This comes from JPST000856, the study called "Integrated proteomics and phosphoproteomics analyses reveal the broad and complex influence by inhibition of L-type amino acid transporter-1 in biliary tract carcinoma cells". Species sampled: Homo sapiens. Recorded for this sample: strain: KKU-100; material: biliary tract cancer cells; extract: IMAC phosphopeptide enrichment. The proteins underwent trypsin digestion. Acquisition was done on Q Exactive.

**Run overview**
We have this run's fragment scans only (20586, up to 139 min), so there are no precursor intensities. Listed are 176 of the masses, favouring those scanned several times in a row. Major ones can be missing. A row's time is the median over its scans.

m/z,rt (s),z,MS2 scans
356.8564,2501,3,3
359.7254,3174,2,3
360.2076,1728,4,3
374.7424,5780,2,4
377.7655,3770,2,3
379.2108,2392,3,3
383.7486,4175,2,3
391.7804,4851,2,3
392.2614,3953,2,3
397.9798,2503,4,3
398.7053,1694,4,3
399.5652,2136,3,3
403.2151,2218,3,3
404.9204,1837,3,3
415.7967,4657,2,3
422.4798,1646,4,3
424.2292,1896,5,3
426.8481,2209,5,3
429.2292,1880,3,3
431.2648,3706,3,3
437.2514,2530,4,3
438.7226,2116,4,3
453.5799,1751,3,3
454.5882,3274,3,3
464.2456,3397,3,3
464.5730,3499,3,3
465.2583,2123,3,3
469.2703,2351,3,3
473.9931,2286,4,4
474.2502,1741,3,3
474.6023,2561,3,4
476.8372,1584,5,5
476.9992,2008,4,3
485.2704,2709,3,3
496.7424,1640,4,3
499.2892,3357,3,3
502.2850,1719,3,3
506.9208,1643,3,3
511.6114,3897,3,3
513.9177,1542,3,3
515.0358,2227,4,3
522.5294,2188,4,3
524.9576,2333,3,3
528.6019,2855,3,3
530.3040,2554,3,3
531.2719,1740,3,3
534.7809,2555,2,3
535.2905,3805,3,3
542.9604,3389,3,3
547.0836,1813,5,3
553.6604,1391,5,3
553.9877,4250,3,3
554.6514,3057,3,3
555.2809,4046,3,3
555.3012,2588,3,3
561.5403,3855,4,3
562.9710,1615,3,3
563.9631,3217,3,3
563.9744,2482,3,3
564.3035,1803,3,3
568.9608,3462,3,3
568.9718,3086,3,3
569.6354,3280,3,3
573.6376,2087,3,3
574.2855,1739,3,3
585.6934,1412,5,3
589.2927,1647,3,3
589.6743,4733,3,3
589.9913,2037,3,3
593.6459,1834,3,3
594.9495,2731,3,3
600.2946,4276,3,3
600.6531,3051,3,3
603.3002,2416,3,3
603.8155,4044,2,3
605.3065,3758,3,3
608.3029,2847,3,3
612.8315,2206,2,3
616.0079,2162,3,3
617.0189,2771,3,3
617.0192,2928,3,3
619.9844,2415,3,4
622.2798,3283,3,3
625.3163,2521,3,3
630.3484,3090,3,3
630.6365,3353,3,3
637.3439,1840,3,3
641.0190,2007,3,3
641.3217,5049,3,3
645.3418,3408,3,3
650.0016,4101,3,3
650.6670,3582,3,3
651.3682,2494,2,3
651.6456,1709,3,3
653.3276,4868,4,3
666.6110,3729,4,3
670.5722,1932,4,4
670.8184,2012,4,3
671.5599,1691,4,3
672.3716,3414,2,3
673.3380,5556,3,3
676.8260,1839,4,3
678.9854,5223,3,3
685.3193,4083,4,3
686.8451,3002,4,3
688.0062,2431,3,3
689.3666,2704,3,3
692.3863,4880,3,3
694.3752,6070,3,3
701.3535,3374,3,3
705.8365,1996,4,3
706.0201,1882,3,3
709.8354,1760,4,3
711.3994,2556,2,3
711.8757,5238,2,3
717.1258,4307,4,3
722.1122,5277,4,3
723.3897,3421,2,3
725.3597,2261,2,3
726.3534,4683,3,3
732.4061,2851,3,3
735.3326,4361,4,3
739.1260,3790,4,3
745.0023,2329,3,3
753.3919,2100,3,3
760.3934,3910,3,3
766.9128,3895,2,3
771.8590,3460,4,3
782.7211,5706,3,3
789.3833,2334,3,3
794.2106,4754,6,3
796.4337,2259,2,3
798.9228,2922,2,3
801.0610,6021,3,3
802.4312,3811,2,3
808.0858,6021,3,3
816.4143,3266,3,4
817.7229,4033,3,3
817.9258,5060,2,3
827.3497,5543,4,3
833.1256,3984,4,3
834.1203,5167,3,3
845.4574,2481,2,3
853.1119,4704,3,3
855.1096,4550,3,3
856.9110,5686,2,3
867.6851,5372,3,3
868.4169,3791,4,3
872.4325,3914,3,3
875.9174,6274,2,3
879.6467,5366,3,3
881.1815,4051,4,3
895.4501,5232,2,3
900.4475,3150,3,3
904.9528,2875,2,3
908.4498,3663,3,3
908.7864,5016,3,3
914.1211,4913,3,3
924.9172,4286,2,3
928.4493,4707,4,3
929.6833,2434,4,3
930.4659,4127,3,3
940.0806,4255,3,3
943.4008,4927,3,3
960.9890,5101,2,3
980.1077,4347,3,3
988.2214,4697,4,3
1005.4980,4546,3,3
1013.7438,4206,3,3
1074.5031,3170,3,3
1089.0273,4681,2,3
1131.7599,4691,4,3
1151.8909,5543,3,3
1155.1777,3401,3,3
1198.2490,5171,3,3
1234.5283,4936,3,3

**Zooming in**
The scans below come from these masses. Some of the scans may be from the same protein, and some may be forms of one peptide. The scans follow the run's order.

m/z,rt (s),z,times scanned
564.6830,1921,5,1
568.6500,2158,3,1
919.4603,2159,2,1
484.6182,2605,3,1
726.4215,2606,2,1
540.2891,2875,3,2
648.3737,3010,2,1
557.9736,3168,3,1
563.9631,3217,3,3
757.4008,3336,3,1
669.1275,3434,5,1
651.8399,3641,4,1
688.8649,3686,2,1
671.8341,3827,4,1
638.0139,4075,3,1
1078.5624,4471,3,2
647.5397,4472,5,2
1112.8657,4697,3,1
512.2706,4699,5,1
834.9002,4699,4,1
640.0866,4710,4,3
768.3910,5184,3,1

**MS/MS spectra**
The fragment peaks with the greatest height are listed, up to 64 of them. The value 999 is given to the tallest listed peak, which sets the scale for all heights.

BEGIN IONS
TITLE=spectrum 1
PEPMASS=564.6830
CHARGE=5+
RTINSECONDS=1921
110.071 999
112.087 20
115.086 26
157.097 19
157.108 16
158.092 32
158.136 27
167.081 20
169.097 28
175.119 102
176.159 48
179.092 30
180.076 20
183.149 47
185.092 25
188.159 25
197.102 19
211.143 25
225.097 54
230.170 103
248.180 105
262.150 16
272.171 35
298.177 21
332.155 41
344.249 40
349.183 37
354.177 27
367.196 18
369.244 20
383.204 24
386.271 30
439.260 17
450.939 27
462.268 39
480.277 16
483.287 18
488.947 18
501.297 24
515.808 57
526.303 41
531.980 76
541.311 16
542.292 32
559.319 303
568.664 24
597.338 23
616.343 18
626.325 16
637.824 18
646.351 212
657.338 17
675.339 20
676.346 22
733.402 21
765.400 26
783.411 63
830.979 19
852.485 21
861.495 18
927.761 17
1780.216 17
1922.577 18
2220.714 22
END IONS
Plausible peptides:
1. (+229.16)-RDK(+229.16)PRS(+79.97)TS(+79.97)PAGQHHSPISSR (tentative)
2. (+229.16)-RDK(+229.16)PRST(+79.97)S(+79.97)PAGQHHSPISSR (speculative)
3. (+229.16)-RDK(+229.16)PRS(+79.97)T(+79.97)SPAGQHHSPISSR (speculative)
The fragments leave the site open.
From: Zinc finger CCCH domain-containing protein 13 (ZC3H13, Q5T200), if the peptide is right
Matched peaks for the first candidate:
110.071 → immonium H
112.087 → immonium R-NH3
157.097 → int. SP-CO
157.108 → y1-H2O
158.092 → y1-NH3
167.081 → int. SP-H2O
169.097 → int. PA
175.119 → y1
183.149 → int. PI-CO
185.092 → int. SP
197.102 → int. HS-CO
211.143 → int. PI
225.097 → int. HS
230.170 → cleaved tag
262.150 → y2
298.177 → int. SPI
332.155 → y3-NH3
349.183 → y3
354.177 → int. PAGQ
383.204 → y7-H2O++
386.271 → b1
462.268 → y4
483.287 → b2-H2O
501.297 → b2
541.311 → y5-H2O
542.292 → y5-NH3
559.319 → y5
646.351 → y6
765.400 → y7-H2O
783.411 → y7

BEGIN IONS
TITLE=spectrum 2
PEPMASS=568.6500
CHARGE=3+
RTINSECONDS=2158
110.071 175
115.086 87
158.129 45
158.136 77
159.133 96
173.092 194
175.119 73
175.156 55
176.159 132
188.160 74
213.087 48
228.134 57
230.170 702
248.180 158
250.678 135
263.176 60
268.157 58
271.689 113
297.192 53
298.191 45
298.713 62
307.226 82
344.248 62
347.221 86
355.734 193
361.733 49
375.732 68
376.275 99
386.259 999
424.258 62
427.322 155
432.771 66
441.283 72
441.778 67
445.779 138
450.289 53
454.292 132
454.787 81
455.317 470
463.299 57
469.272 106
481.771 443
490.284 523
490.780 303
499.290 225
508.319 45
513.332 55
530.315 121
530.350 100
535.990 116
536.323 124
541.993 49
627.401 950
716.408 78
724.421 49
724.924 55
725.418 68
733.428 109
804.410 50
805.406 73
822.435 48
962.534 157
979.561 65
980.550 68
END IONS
Plausible peptides: unknown

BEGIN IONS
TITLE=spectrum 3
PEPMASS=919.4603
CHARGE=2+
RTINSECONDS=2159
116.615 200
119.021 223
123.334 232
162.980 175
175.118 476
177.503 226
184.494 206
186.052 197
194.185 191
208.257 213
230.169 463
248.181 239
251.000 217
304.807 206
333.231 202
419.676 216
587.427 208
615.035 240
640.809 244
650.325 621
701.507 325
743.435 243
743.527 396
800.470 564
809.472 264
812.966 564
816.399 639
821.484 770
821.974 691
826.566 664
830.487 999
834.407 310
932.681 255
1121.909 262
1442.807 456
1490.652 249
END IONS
Plausible peptides:
1. (+229.16)-K(+229.16)RT(+79.97)PS(+79.97)PSYQR (firm)
From: Zinc finger CCCH domain-containing protein 13 (ZC3H13, Q5T200)
Matched peaks:
175.118 → y1
230.169 → cleaved tag
587.427 → b1
650.325 → y5
743.527 → b2
816.399 → y7-H3PO4
826.566 → b3-H3PO4

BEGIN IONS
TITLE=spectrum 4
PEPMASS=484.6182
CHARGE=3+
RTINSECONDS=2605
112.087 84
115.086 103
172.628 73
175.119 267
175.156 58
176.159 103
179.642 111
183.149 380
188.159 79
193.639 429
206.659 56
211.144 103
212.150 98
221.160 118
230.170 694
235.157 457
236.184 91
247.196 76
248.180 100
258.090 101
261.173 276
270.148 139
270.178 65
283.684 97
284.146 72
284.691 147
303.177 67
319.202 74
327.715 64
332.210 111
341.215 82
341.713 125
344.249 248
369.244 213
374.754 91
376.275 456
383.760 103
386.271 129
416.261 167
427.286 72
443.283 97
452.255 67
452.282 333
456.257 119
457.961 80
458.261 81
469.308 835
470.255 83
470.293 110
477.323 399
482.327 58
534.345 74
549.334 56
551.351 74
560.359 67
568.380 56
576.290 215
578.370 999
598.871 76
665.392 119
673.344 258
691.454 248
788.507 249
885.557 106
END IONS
Plausible peptides:
1. (+229.16)-RT(+79.97)PPITTK(+229.16) (firm)
From: Zinc finger CCCH domain-containing protein 13 (ZC3H13, Q5T200)
Matched peaks:
112.087 → immonium R-NH3
183.149 → int. PI-CO
193.639 → b1++
211.144 → int. PI
230.170 → cleaved tag
235.157 → b2-H3PO4++
283.684 → b3-H3PO4++
284.146 → b2++
332.210 → b4-H3PO4++
376.275 → y1
386.271 → b1
443.283 → y6++
469.308 → b2-H3PO4
477.323 → y2
560.359 → y3-H2O
578.370 → y3
691.454 → y4
788.507 → y5
885.557 → y6

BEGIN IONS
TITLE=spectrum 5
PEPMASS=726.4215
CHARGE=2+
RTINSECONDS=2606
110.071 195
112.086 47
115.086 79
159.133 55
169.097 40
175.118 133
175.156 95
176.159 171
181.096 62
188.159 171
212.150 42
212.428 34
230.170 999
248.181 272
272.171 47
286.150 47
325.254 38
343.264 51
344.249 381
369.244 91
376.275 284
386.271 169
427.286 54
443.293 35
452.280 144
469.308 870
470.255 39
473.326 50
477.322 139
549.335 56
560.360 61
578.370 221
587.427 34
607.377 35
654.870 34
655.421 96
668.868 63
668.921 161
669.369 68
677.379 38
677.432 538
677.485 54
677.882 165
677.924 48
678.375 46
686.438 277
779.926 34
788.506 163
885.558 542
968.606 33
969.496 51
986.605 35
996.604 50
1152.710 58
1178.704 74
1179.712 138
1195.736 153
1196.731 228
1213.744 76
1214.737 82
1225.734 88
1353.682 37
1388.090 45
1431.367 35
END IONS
The same neutral mass as scan 4, at another charge and at about the same time. Shared peaks include that scan's b1, y1, y2, y3, y5 and y6.
Plausible peptides:
1. (+229.16)-RT(+79.97)PPITTK(+229.16) (firm)
From: Zinc finger CCCH domain-containing protein 13 (ZC3H13, Q5T200)
Matched peaks:
112.086 → immonium R-NH3
230.170 → cleaved tag
376.275 → y1
386.271 → b1
469.308 → b2-H3PO4
477.322 → y2
560.360 → y3-H2O
578.370 → y3
677.432 → p-H3PO4++
788.506 → y5
885.558 → y6

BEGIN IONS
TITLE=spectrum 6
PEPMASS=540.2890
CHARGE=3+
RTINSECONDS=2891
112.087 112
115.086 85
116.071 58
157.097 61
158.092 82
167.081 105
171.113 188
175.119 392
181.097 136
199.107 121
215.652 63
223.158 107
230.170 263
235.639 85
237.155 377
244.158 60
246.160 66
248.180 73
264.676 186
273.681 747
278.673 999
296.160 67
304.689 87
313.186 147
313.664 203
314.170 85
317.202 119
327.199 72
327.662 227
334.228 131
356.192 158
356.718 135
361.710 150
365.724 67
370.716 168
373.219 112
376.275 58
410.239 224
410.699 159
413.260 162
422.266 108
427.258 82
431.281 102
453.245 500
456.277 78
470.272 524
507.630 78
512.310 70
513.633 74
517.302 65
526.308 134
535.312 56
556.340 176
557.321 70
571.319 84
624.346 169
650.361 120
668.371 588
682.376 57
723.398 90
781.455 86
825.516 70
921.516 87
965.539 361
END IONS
Plausible peptides:
1. (+229.16)-SRT(+79.97)PSLPTPPTR (firm)
From: Microtubule-associated protein tau (MAPT, P10636)
Matched peaks:
112.087 → immonium R-NH3
158.092 → y1-NH3
171.113 → int. PT-CO
175.119 → y1
181.097 → int. PT-H2O
199.107 → int. PT
230.170 → cleaved tag
235.639 → y4++
237.155 → b2++
278.673 → b3-H3PO4++
296.160 → int. PTP
317.202 → b1
327.199 → b4-H3PO4++
327.662 → b3++
356.192 → y3-NH3
370.716 → b5-H3PO4++
373.219 → y3
410.699 → b5-H2O++
427.258 → b6-H3PO4++
453.245 → y4-NH3
456.277 → b2-NH3
470.272 → y4
507.630 → p-H3PO4+++
526.308 → b8-H3PO4++
556.340 → b3-H3PO4
571.319 → y5
650.361 → y6-H2O
668.371 → y6
781.455 → y7
965.539 → y9

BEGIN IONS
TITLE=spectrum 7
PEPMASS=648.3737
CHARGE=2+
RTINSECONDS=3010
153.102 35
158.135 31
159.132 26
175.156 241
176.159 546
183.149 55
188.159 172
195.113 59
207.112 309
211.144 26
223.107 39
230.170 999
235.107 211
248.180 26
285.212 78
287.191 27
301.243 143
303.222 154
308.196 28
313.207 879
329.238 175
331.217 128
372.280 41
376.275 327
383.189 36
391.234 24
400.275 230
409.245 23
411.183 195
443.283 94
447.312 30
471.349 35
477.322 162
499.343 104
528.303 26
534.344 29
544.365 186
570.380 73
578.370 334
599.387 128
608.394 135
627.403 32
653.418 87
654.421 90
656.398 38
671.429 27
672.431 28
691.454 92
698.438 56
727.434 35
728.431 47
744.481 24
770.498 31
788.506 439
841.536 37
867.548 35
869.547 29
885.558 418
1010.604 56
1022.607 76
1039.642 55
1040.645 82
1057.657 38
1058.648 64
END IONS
Relative to scan 5, the neutral mass is about 156.10 Da lighter. Shared peaks include that scan's y1, y2, y3, y5 and y6.
Plausible peptides:
1. (+229.16)-T(+79.97)PPITTK(+229.16) (firm)
From: Zinc finger CCCH domain-containing protein 13 (ZC3H13, Q5T200)
Matched peaks:
230.170 → cleaved tag
308.196 → int. PPI
376.275 → y1
383.189 → a1
409.245 → int. PPIT
411.183 → b1
443.283 → y6++
477.322 → y2
578.370 → y3
599.387 → p-H3PO4++
691.454 → y4
770.498 → y5-H2O
788.506 → y5
867.548 → y6-H2O
885.558 → y6

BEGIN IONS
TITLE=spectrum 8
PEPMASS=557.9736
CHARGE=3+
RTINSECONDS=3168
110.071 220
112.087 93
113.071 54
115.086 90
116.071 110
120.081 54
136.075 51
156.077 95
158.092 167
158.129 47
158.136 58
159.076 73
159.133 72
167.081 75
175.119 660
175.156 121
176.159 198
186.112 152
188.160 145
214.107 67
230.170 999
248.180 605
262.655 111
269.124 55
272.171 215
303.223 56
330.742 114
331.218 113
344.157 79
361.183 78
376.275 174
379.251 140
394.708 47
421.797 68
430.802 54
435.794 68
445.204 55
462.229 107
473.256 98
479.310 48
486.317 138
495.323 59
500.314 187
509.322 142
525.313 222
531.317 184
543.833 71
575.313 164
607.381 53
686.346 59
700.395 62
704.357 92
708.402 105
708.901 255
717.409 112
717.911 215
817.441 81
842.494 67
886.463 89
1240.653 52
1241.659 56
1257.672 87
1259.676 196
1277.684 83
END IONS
Plausible peptides:
1. (+229.16)-TK(+229.16)S(+79.97)LEITGER (firm)
From: Zinc finger CCCH domain-containing protein 13 (ZC3H13, Q5T200)
Matched peaks:
112.087 → immonium R-NH3
158.092 → y1-NH3
175.119 → y1
230.170 → cleaved tag
303.223 → a1
331.218 → b1
344.157 → y3-NH3
361.183 → y3
379.251 → b3-H3PO4++
435.794 → b4-H3PO4++
445.204 → y4-NH3
462.229 → y4
500.314 → b5-H3PO4++
525.313 → p-H3PO4+++
575.313 → y5
607.381 → b7-H3PO4++
686.346 → y6-H2O
704.357 → y6
817.441 → y7
886.463 → y8-H3PO4

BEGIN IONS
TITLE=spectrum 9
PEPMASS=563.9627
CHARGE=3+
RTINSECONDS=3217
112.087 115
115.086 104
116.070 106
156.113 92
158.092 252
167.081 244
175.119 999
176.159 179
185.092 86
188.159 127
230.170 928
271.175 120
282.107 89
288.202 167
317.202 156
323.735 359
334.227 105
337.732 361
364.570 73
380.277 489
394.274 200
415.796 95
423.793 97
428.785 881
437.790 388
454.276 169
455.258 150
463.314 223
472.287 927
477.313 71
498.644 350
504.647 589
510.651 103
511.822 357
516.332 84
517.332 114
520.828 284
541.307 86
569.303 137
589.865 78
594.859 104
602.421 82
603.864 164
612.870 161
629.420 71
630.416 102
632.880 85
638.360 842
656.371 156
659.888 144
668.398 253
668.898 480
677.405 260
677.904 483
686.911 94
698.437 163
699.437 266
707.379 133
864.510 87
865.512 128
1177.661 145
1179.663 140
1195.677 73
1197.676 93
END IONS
Plausible peptides:
1. (+229.16)-SK(+229.16)LS(+79.97)PS(+79.97)PSLR (firm)
From: Zinc finger CCCH domain-containing protein 13 (ZC3H13, Q5T200)
Matched peaks:
112.087 → immonium R-NH3
158.092 → y1-NH3
175.119 → y1
230.170 → cleaved tag
271.175 → y2-NH3
288.202 → y2
317.202 → b1
337.732 → b2++
394.274 → b3++
428.785 → b4-H3PO4++
454.276 → y4-H2O
455.258 → y4-NH3
472.287 → y4
477.313 → b5-H3PO4++
541.307 → y5-H3PO4
638.360 → y6-H3PO4

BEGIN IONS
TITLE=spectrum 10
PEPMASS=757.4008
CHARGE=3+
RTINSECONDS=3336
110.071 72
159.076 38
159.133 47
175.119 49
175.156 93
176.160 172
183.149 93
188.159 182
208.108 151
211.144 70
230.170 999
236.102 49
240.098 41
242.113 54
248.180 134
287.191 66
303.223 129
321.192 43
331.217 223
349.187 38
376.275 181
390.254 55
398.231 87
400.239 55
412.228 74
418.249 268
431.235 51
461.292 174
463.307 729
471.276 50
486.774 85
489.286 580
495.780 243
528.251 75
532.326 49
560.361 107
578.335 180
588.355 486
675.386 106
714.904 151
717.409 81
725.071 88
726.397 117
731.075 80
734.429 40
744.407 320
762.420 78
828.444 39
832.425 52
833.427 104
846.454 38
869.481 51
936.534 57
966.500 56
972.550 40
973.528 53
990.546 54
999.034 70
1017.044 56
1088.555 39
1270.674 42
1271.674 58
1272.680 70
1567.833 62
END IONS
Plausible peptides:
1. (+229.16)-TSAVSSPLLDQQRNS(+79.97)K(+229.16) isolated at M+1 (fair)
2. (+229.16)-TSAVSS(+79.97)PLLDQQRNSK(+229.16) isolated at M+1 (speculative)
The fragments leave the site open.
From: Zinc finger CCCH domain-containing protein 13 (ZC3H13, Q5T200), if the peptide is right
Matched peaks for the first candidate:
230.170 → cleaved tag
303.223 → a1
331.217 → b1
376.275 → y1
390.254 → a2
400.239 → b2-H2O
418.249 → b2
461.292 → a3
471.276 → b3-H2O
489.286 → b3
528.251 → int. DQQR
560.361 → a4
588.355 → b4
675.386 → b5
744.407 → b6-H2O
762.420 → b6
832.425 → y12-H2O++
972.550 → b8

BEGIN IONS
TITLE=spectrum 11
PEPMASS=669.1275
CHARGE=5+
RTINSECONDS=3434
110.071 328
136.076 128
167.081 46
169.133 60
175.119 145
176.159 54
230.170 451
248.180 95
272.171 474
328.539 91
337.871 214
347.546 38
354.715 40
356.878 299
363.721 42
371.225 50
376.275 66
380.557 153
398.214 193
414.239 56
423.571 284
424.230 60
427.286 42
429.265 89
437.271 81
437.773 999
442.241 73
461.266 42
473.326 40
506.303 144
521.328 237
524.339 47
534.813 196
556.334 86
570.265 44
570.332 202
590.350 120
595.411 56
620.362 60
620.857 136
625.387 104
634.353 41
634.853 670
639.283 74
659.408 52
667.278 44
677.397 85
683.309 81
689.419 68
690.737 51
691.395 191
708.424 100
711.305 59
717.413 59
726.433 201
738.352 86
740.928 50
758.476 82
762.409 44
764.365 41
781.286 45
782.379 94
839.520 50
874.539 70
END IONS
Plausible peptides:
1. (+229.16)-AK(+229.16)TDHGAEIVYK(+229.16)S(+79.97)PVVS(+79.97)GDTS(+79.97)PR (tentative)
2. (+229.16)-AK(+229.16)TDHGAEIVY(+79.97)K(+229.16)SPVVS(+79.97)GDTS(+79.97)PR (speculative)
3. (+229.16)-AK(+229.16)TDHGAEIVYK(+229.16)S(+79.97)PVVS(+79.97)GDT(+79.97)SPR (speculative)
The fragments leave the site open.
From: Microtubule-associated protein tau (MAPT, P10636)
Matched peaks for the first candidate:
110.071 → immonium H
136.076 → immonium Y
175.119 → y1
230.170 → cleaved tag
272.171 → y2
337.871 → b5+++
356.878 → b6+++
380.557 → b7+++
423.571 → b8+++
437.773 → b4++
442.241 → y4-H3PO4
461.266 → b9+++
506.303 → b5++
521.328 → int. YK(+229.16)
534.813 → b6++
570.332 → b7++
634.853 → b8++
691.395 → b9++
740.928 → b10++
781.286 → y7-H3PO4
874.539 → b4

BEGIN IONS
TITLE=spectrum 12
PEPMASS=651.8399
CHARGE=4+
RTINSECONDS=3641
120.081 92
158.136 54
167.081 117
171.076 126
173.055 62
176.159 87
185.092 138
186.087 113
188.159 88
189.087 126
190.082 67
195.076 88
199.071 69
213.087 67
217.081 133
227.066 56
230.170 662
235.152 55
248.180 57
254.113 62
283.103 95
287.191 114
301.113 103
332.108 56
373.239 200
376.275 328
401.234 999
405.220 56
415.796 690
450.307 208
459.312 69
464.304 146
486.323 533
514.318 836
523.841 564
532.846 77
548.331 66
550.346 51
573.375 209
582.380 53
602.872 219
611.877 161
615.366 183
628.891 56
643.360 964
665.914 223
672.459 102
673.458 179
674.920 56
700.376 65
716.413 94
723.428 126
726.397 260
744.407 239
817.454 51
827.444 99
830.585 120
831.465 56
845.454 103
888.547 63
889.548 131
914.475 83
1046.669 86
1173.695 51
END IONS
Plausible peptides:
1. (+229.16)-GNIETTSEDGQVFS(+79.97)PK(+229.16)K(+229.16) (good)
From: Zinc finger CCCH domain-containing protein 13 (ZC3H13, Q5T200)
Matched peaks:
120.081 → immonium F
171.076 → int. TS-H2O
173.055 → int. DG
186.087 → int. GQ
189.087 → int. TS
199.071 → int. SE-H2O
217.081 → int. SE
230.170 → cleaved tag
287.191 → b1
301.113 → int. DGQ
332.108 → int. SED
373.239 → a2
376.275 → y1
401.234 → b2
415.796 → y3++
450.307 → y4-H3PO4++
486.323 → a3
514.318 → b3
523.841 → y5-H3PO4++
573.375 → y6-H3PO4++
615.366 → a4
643.360 → b4
665.914 → y8-H3PO4++
716.413 → a5
723.428 → y9-H3PO4++
726.397 → b5-H2O
744.407 → b5
817.454 → a6
827.444 → b6-H2O
830.585 → y3
831.465 → y11-H3PO4++
845.454 → b6
914.475 → b7-H2O
1046.669 → y5-H3PO4

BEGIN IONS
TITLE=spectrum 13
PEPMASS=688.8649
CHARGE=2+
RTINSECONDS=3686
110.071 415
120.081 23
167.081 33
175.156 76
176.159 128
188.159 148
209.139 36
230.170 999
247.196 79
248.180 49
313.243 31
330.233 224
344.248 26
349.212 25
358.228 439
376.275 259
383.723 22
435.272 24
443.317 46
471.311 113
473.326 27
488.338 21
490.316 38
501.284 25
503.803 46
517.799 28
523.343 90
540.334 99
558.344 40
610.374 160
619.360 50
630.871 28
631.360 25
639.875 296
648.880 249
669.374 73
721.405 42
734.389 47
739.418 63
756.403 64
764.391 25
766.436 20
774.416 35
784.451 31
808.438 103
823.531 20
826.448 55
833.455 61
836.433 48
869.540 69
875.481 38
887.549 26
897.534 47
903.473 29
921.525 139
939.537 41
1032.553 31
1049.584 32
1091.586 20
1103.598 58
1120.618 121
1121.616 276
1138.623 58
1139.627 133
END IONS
Plausible peptides:
1. (+229.16)-QLS(+79.97)ESFK(+229.16) (firm)
From: FACT complex subunit SSRP1 (SSRP1, Q08945)
Matched peaks:
120.081 → immonium F
230.170 → cleaved tag
330.233 → a1
358.228 → b1
376.275 → y1
443.317 → a2
471.311 → b2
523.343 → y2
540.334 → b3-H3PO4
610.374 → y3
639.875 → p-H3PO4++
669.374 → b4-H3PO4
721.405 → y4-H2O
739.418 → y4
756.403 → b5-H3PO4
808.438 → y5-H3PO4
903.473 → b6-H3PO4
921.525 → y6-H3PO4

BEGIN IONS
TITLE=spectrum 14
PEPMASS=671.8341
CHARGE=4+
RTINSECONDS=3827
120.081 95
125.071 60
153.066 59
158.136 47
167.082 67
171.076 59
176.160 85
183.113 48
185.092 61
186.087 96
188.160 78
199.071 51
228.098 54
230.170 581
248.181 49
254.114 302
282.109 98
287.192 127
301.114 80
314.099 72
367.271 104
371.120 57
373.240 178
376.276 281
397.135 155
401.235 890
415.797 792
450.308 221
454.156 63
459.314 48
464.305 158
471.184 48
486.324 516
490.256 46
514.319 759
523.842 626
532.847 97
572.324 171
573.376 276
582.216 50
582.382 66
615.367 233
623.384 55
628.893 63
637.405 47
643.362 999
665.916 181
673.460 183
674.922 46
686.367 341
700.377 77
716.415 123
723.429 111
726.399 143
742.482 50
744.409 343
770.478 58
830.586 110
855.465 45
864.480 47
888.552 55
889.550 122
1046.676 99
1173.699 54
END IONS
Compared with scan 12, the neutral mass is about 79.98 Da heavier. The peaks in common include scan 12's b1, b2, b3, b4, b5, y1, y3 and y3++.
Plausible peptides:
1. (+229.16)-GNIETTS(+79.97)EDGQVFS(+79.97)PK(+229.16)K(+229.16) (fair)
2. (+229.16)-GNIETT(+79.97)SEDGQVFS(+79.97)PK(+229.16)K(+229.16) (speculative)
The fragments leave the site open.
From: Zinc finger CCCH domain-containing protein 13 (ZC3H13, Q5T200)
Matched peaks for the first candidate:
120.081 → immonium F
186.087 → int. GQ
230.170 → cleaved tag
287.192 → b1
301.114 → int. DGQ
367.271 → y2++
373.240 → a2
376.276 → y1
401.235 → b2
415.797 → y3++
450.308 → y4-H3PO4++
486.324 → a3
514.319 → b3
523.842 → y5-H3PO4++
573.376 → y6-H3PO4++
615.367 → a4
637.405 → y7-H3PO4++
643.362 → b4
665.916 → y8-H3PO4++
716.415 → a5
723.429 → y9-H3PO4++
726.399 → b5-H2O
744.409 → b5
830.586 → y3
1046.676 → y5-H3PO4

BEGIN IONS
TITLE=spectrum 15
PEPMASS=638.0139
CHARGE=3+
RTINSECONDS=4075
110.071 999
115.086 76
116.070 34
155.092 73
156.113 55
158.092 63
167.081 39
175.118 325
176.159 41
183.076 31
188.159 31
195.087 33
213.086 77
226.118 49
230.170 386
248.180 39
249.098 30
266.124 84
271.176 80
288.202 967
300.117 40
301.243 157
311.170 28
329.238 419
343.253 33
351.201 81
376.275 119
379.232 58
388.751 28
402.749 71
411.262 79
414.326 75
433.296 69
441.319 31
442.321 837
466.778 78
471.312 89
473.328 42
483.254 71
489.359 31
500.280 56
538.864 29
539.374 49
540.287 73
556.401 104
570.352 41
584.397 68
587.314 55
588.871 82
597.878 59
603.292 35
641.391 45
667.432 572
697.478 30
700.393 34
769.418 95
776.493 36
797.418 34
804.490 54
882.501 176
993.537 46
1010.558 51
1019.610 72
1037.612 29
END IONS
Plausible peptides:
1. (+229.16)-VIPQHQLS(+79.97)ISPDIR (firm)
From: Adenylate cyclase type 9 (ADCY9, O60503)
Matched peaks:
110.071 → immonium H
158.092 → y1-NH3
175.118 → y1
213.086 → int. PD
226.118 → int. PQ
230.170 → cleaved tag
266.124 → int. QH
271.176 → y2-NH3
288.202 → y2
300.117 → int. SPD
301.243 → a1
329.238 → b1
402.749 → b5++
414.326 → a2
442.321 → b2
466.778 → b6++
483.254 → y4-NH3
500.280 → y4
539.374 → b3
587.314 → y5
667.432 → b4
700.393 → y6
769.418 → y7-H3PO4
776.493 → a5
804.490 → b5
882.501 → y8-H3PO4
1010.558 → y9-H3PO4

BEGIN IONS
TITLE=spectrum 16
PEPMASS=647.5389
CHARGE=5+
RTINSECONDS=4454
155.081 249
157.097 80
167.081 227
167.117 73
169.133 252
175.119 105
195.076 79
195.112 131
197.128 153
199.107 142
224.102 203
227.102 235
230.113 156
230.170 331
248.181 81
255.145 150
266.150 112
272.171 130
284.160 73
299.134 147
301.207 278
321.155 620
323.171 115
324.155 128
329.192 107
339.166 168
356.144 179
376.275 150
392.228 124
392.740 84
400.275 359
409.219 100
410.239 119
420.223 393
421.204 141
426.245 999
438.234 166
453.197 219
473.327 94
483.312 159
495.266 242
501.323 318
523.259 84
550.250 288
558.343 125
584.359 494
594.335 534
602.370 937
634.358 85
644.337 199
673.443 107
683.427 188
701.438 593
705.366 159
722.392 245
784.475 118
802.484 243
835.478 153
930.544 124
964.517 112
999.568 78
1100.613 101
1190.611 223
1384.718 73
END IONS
Plausible peptides:
1. (+229.16)-AVTTVTQSTPVPGPSVPPPEELQVS(+79.97)PGPR (firm)
From: Host cell factor 1 (HCFC1, P51610)
Matched peaks:
155.081 → int. PG
167.117 → int. PP-CO
169.133 → int. PV-CO
175.119 → y1
195.112 → int. PP
197.128 → int. PV
199.107 → int. TP
227.102 → int. PE
230.113 → int. TQ
230.170 → cleaved tag
255.145 → y2-NH3
266.150 → int. PSV-H2O
272.171 → y2
284.160 → int. PSV
301.207 → b1
324.155 → int. PPE
329.192 → y3
339.166 → int. PGPS
356.144 → int. PEE
400.275 → b2
409.219 → y4-NH3
421.204 → int. PPPE
426.245 → y4
438.234 → int. PGPSV
453.197 → int. PPEE
473.327 → a3
483.312 → b3-H2O
495.266 → y5-H3PO4
501.323 → b3
550.250 → int. PPPEE
584.359 → b4-H2O
594.335 → y6-H3PO4
602.370 → b4
644.337 → y12-H3PO4++
673.443 → a5
683.427 → b5-H2O
701.438 → b5
722.392 → y7-H3PO4
784.475 → b6-H2O
802.484 → b6
835.478 → y8-H3PO4
930.544 → b7
964.517 → y9-H3PO4
999.568 → b8-H2O
1100.613 → b9-H2O
1190.611 → y11-H3PO4
1384.718 → y13-H3PO4

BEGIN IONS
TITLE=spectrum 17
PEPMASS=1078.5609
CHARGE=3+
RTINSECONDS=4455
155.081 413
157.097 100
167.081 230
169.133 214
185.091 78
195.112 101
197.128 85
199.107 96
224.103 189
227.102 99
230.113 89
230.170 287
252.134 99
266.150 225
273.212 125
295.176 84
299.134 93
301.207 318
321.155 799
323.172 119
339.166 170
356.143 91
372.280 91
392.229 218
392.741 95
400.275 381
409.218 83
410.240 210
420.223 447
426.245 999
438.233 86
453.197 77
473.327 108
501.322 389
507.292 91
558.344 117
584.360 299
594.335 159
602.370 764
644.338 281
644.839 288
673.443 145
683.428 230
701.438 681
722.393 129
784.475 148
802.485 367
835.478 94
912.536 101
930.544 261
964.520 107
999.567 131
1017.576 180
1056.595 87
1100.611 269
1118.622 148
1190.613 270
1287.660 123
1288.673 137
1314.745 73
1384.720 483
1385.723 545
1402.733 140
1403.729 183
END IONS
The same neutral mass as scan 16, in a different charge state and at about the same time. The peaks in common include scan 16's b1, b2, b3, b4, b5, b6, b7 and y4.
Plausible peptides:
1. (+229.16)-AVTTVTQSTPVPGPSVPPPEELQVS(+79.97)PGPR (firm)
From: Host cell factor 1 (HCFC1, P51610)
Matched peaks:
155.081 → int. PG
157.097 → int. PS-CO
167.081 → int. PS-H2O
169.133 → int. PV-CO
185.091 → int. PS
195.112 → int. PP
197.128 → int. PV
199.107 → int. TP
227.102 → int. PE
230.113 → int. TQ
230.170 → cleaved tag
252.134 → int. PGP
273.212 → a1
301.207 → b1
339.166 → int. PGPS
356.143 → int. PEE
372.280 → a2
400.275 → b2
409.218 → y4-NH3
426.245 → y4
438.233 → int. PGPSV
453.197 → int. PPEE
473.327 → a3
501.322 → b3
584.360 → b4-H2O
594.335 → y6-H3PO4
602.370 → b4
644.338 → y12-H3PO4++
644.839 → y12-H3PO4++ isotope
673.443 → a5
683.428 → b5-H2O
701.438 → b5
722.393 → y7-H3PO4
784.475 → b6-H2O
802.485 → b6
835.478 → y8-H3PO4
912.536 → b7-H2O
930.544 → b7
964.520 → y9-H3PO4
999.567 → b8-H2O
1017.576 → b8
1100.611 → b9-H2O
1118.622 → b9
1190.613 → y11-H3PO4
1287.660 → y12-H3PO4
1288.673 → y12-H3PO4 isotope
1314.745 → b11
1384.720 → y13-H3PO4
1385.723 → y13-H3PO4 isotope

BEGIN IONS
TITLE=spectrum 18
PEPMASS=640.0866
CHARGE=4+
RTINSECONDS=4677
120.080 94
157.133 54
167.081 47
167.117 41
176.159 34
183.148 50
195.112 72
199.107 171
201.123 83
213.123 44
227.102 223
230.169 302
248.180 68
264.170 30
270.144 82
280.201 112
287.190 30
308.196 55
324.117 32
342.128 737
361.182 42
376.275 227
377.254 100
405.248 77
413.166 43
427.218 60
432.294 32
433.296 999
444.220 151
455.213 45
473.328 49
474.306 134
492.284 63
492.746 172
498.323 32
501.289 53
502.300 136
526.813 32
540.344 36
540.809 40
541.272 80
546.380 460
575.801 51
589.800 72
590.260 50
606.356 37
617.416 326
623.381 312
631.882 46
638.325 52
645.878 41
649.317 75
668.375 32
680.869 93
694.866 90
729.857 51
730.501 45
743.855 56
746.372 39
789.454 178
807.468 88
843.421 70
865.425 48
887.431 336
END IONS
Plausible peptides:
1. (+229.16)-GPRT(+79.97)PS(+79.97)PPPPIPEDIALGK(+229.16) (firm)
From: Zinc finger CCCH domain-containing protein 13 (ZC3H13, Q5T200)
Matched peaks:
167.117 → int. PP-CO
195.112 → int. PP
199.107 → int. PE-CO
227.102 → int. PE
230.169 → cleaved tag
287.190 → b1
308.196 → int. PPI
324.117 → int. PED-H2O
342.128 → int. PED
361.182 → b4++
376.275 → y1
405.248 → int. PPPI
433.296 → y2
444.220 → b6-H3PO4++
455.213 → int. IPED
492.746 → b7-H3PO4++
502.300 → int. PPPPI
540.344 → b3
541.272 → b8-H3PO4++
546.380 → y3
589.800 → b9-H3PO4++
590.260 → b8++
617.416 → y4
623.381 → b4-H3PO4
638.325 → b10-H3PO4++
649.317 → int. PPIPED
694.866 → b11-H3PO4++
730.501 → y5
743.855 → b11++
865.425 → b14-H3PO4++
887.431 → b6-H3PO4

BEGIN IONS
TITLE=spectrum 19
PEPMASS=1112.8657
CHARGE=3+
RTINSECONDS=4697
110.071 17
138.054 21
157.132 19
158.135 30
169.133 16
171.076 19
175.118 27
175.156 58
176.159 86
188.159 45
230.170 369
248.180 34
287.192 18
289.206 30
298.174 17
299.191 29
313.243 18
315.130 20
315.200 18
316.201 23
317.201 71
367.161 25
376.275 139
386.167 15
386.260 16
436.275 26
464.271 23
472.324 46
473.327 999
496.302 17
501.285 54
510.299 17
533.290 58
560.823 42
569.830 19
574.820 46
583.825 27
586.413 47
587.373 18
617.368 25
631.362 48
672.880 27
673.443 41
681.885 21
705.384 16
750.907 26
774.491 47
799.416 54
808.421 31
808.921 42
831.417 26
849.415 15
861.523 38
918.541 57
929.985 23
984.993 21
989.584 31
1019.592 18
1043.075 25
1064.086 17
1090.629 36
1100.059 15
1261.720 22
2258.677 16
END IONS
Plausible peptides:
1. (+229.16)-SFS(+79.97)K(+229.16)EELM(+15.99)SS(+79.97)DLEETAGSTSIPK(+229.16) (tentative)
2. (+229.16)-SFS(+79.97)K(+229.16)EELM(+15.99)S(+79.97)SDLEETAGSTSIPK(+229.16) (tentative)
3. (+229.16)-SFS(+79.97)K(+229.16)EELM(+15.99)SSDLEET(+79.97)AGSTSIPK(+229.16) (speculative)
The fragments leave the site open.
From: Nucleolar protein 56 (NOP56, O00567)
Matched peaks for the first candidate:
230.170 → cleaved tag
289.206 → a1
298.174 → int. SIP
317.201 → b1
376.275 → y1
436.275 → a2
464.271 → b2
473.327 → y2
510.299 → b5-H3PO4++
533.290 → b3-H3PO4
574.820 → b6-H3PO4++
586.413 → y3
631.362 → b7-H3PO4++
673.443 → y4
774.491 → y5
861.523 → y6
918.541 → y7
989.584 → y8
1019.592 → b5-H3PO4
1090.629 → y9
1261.720 → b7-H3PO4

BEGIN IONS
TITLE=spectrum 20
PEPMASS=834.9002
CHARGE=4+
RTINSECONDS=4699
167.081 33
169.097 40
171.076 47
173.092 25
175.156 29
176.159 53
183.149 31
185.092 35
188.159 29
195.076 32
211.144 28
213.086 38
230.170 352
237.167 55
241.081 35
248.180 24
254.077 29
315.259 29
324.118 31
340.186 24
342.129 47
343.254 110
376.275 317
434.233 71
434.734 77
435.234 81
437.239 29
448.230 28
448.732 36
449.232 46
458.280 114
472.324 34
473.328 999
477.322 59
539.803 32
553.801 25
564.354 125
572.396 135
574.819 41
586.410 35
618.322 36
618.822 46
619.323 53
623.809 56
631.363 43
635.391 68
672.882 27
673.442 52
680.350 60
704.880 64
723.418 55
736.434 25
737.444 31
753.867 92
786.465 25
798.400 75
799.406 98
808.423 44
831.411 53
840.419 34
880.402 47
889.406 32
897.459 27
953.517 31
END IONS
Plausible peptides:
1. (+229.16)-SFS(+79.97)K(+229.16)EELM(+15.99)SS(+79.97)DLEETAGSTSIPK(+229.16) (speculative)
2. (+229.16)-SFS(+79.97)K(+229.16)EELM(+15.99)S(+79.97)SDLEETAGSTSIPK(+229.16) (speculative)
3. (+229.16)-S(+79.97)FSK(+229.16)EELM(+15.99)SS(+79.97)DLEETAGSTSIPK(+229.16) (speculative)
4. (+229.16)-S(+79.97)FSK(+229.16)EELM(+15.99)S(+79.97)SDLEETAGSTSIPK(+229.16) (speculative)
The fragments leave the site open.
From: Nucleolar protein 56 (NOP56, O00567), if the peptide is right
Matched peaks for the first candidate:
173.092 → int. TA
183.149 → int. IP-CO
211.144 → int. IP
230.170 → cleaved tag
237.167 → y2++
376.275 → y1
473.328 → y2
574.819 → b6-H3PO4++
586.410 → y3
623.809 → b6++
631.363 → b7-H3PO4++
673.442 → y4
680.350 → b7++
704.880 → b8-H3PO4++
753.867 → b8++
889.406 → b11-H3PO4++

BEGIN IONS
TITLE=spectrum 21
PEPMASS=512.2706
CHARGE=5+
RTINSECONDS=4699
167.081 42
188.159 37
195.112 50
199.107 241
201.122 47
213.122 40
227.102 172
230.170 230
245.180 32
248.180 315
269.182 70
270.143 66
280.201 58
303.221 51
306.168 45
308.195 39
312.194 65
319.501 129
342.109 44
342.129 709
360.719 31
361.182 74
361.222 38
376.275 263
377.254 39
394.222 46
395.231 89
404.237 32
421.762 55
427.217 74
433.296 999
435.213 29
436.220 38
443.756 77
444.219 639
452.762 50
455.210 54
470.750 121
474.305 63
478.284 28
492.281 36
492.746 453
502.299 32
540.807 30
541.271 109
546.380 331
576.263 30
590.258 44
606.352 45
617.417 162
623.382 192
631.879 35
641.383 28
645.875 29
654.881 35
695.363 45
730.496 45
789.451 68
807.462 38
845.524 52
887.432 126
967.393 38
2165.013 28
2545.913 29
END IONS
The same neutral mass as scan 18, at another charge and at about the same time. Recurring here: that scan's b4++, b8++, y1, y2, y3, y4 and y5.
Plausible peptides:
1. (+229.16)-GPRT(+79.97)PS(+79.97)PPPPIPEDIALGK(+229.16) (firm)
From: Zinc finger CCCH domain-containing protein 13 (ZC3H13, Q5T200)
Matched peaks:
195.112 → int. PP
199.107 → int. PE-CO
227.102 → int. PE
230.170 → cleaved tag
308.195 → int. PPI
312.194 → b4-H3PO4++
342.129 → int. PED
360.719 → b5-H3PO4++
361.182 → b4++
376.275 → y1
433.296 → y2
444.219 → b6-H3PO4++
455.210 → int. IPED
492.746 → b7-H3PO4++
502.299 → int. PPPPI
541.271 → b8-H3PO4++
546.380 → y3
590.258 → b8++
617.417 → y4
623.382 → b4-H3PO4
641.383 → y10++
730.496 → y5
845.524 → y6
887.432 → b6-H3PO4
967.393 → b6-H2O
2165.013 → b18-NH3

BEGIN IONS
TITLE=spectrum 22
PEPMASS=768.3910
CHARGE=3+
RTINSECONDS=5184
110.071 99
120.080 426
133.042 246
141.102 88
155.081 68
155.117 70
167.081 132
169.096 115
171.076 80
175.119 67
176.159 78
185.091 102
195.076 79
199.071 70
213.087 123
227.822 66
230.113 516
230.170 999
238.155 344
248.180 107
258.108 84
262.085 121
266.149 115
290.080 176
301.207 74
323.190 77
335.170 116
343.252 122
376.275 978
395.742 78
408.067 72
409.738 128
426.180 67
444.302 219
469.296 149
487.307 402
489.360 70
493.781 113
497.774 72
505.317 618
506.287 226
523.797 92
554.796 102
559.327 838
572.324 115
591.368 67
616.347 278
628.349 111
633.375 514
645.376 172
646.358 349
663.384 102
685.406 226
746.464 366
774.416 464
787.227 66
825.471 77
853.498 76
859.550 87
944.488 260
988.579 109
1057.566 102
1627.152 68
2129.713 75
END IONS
Plausible peptides:
1. (+229.16)-LTN(+0.98)SQT(+79.97)SLC(+57.02)EILQEK(+229.16) (good)
From: Adenylate cyclase type 9 (ADCY9, O60503)
Matched peaks:
133.042 → immonium C(cam)
230.113 → int. QE-CO
230.170 → cleaved tag
258.108 → int. QE
262.085 → int. C(+57.02)E-CO
290.080 → int. C(+57.02)E
343.252 → b1
376.275 → y1
444.302 → b2
487.307 → y2-H2O
505.317 → y2
559.327 → b3
616.347 → y3-NH3
628.349 → b4-H2O
633.375 → y3
646.358 → b4
746.464 → y4
774.416 → b5
859.550 → y5
944.488 → b7-H3PO4
988.579 → y6
1057.566 → b8-H3PO4

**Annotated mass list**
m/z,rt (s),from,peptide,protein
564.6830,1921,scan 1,(+229.16)-RDK(+229.16)PRS(+79.97)TS(+79.97)PAGQHHSPISSR (only a guess),"ZC3H13, if the peptide is right"
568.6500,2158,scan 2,unlabelled,-
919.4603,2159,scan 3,(+229.16)-K(+229.16)RT(+79.97)PS(+79.97)PSYQR,ZC3H13
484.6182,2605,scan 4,(+229.16)-RT(+79.97)PPITTK(+229.16),ZC3H13
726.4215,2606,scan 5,(+229.16)-RT(+79.97)PPITTK(+229.16),ZC3H13
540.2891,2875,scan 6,(+229.16)-SRT(+79.97)PSLPTPPTR,MAPT
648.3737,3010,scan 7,(+229.16)-T(+79.97)PPITTK(+229.16),ZC3H13
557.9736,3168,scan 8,(+229.16)-TK(+229.16)S(+79.97)LEITGER,ZC3H13
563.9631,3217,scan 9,(+229.16)-SK(+229.16)LS(+79.97)PS(+79.97)PSLR,ZC3H13
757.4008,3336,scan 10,(+229.16)-TSAVSSPLLDQQRNS(+79.97)K(+229.16) isolated at M+1 (uncertain),"ZC3H13, if the peptide is right"
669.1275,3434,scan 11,(+229.16)-AK(+229.16)TDHGAEIVYK(+229.16)S(+79.97)PVVS(+79.97)GDTS(+79.97)PR (site uncertain),MAPT
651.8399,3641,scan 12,(+229.16)-GNIETTSEDGQVFS(+79.97)PK(+229.16)K(+229.16),ZC3H13
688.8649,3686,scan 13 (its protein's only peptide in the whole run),(+229.16)-QLS(+79.97)ESFK(+229.16),SSRP1 (rests on one peptide)
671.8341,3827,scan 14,(+229.16)-GNIETTS(+79.97)EDGQVFS(+79.97)PK(+229.16)K(+229.16) (site uncertain),ZC3H13
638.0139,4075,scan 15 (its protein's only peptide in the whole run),(+229.16)-VIPQHQLS(+79.97)ISPDIR,ADCY9 (rests on one peptide)
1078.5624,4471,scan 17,(+229.16)-AVTTVTQSTPVPGPSVPPPEELQVS(+79.97)PGPR,HCFC1
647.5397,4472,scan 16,(+229.16)-AVTTVTQSTPVPGPSVPPPEELQVS(+79.97)PGPR,HCFC1
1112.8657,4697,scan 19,(+229.16)-SFS(+79.97)K(+229.16)EELM(+15.99)SS(+79.97)DLEETAGSTSIPK(+229.16) (site uncertain),NOP56
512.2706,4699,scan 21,(+229.16)-GPRT(+79.97)PS(+79.97)PPPPIPEDIALGK(+229.16),ZC3H13
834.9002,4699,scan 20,(+229.16)-SFS(+79.97)K(+229.16)EELM(+15.99)SS(+79.97)DLEETAGSTSIPK(+229.16) (only a guess),"NOP56, if the peptide is right"
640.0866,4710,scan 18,(+229.16)-GPRT(+79.97)PS(+79.97)PPPPIPEDIALGK(+229.16),ZC3H13
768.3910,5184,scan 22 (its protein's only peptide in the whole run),(+229.16)-LTN(+0.98)SQT(+79.97)SLC(+57.02)EILQEK(+229.16),ADCY9 (rests on one peptide)

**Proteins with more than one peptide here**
- Scans 3, 4, 5, 7, 8, 9, 12, 14, 18 and 21: 7 peptides of Zinc finger CCCH domain-containing protein 13 (ZC3H13, Q5T200). These scans cover residues 204-213, 260-278, 352-361, 980-996, 1032-1039 and 1238-1247 of its 1668 residues. Scans 1 and 10 may belong here too.
- Scans 6 and 11: 2 peptides of Microtubule-associated protein tau (MAPT, P10636). These scans cover residues 527-538 and 701-723 of its 758 residues.
- Scans 15 and 22: 2 peptides of Adenylate cyclase type 9 (ADCY9, O60503). These scans cover residues 685-699 and 1250-1263 of its 1353 residues.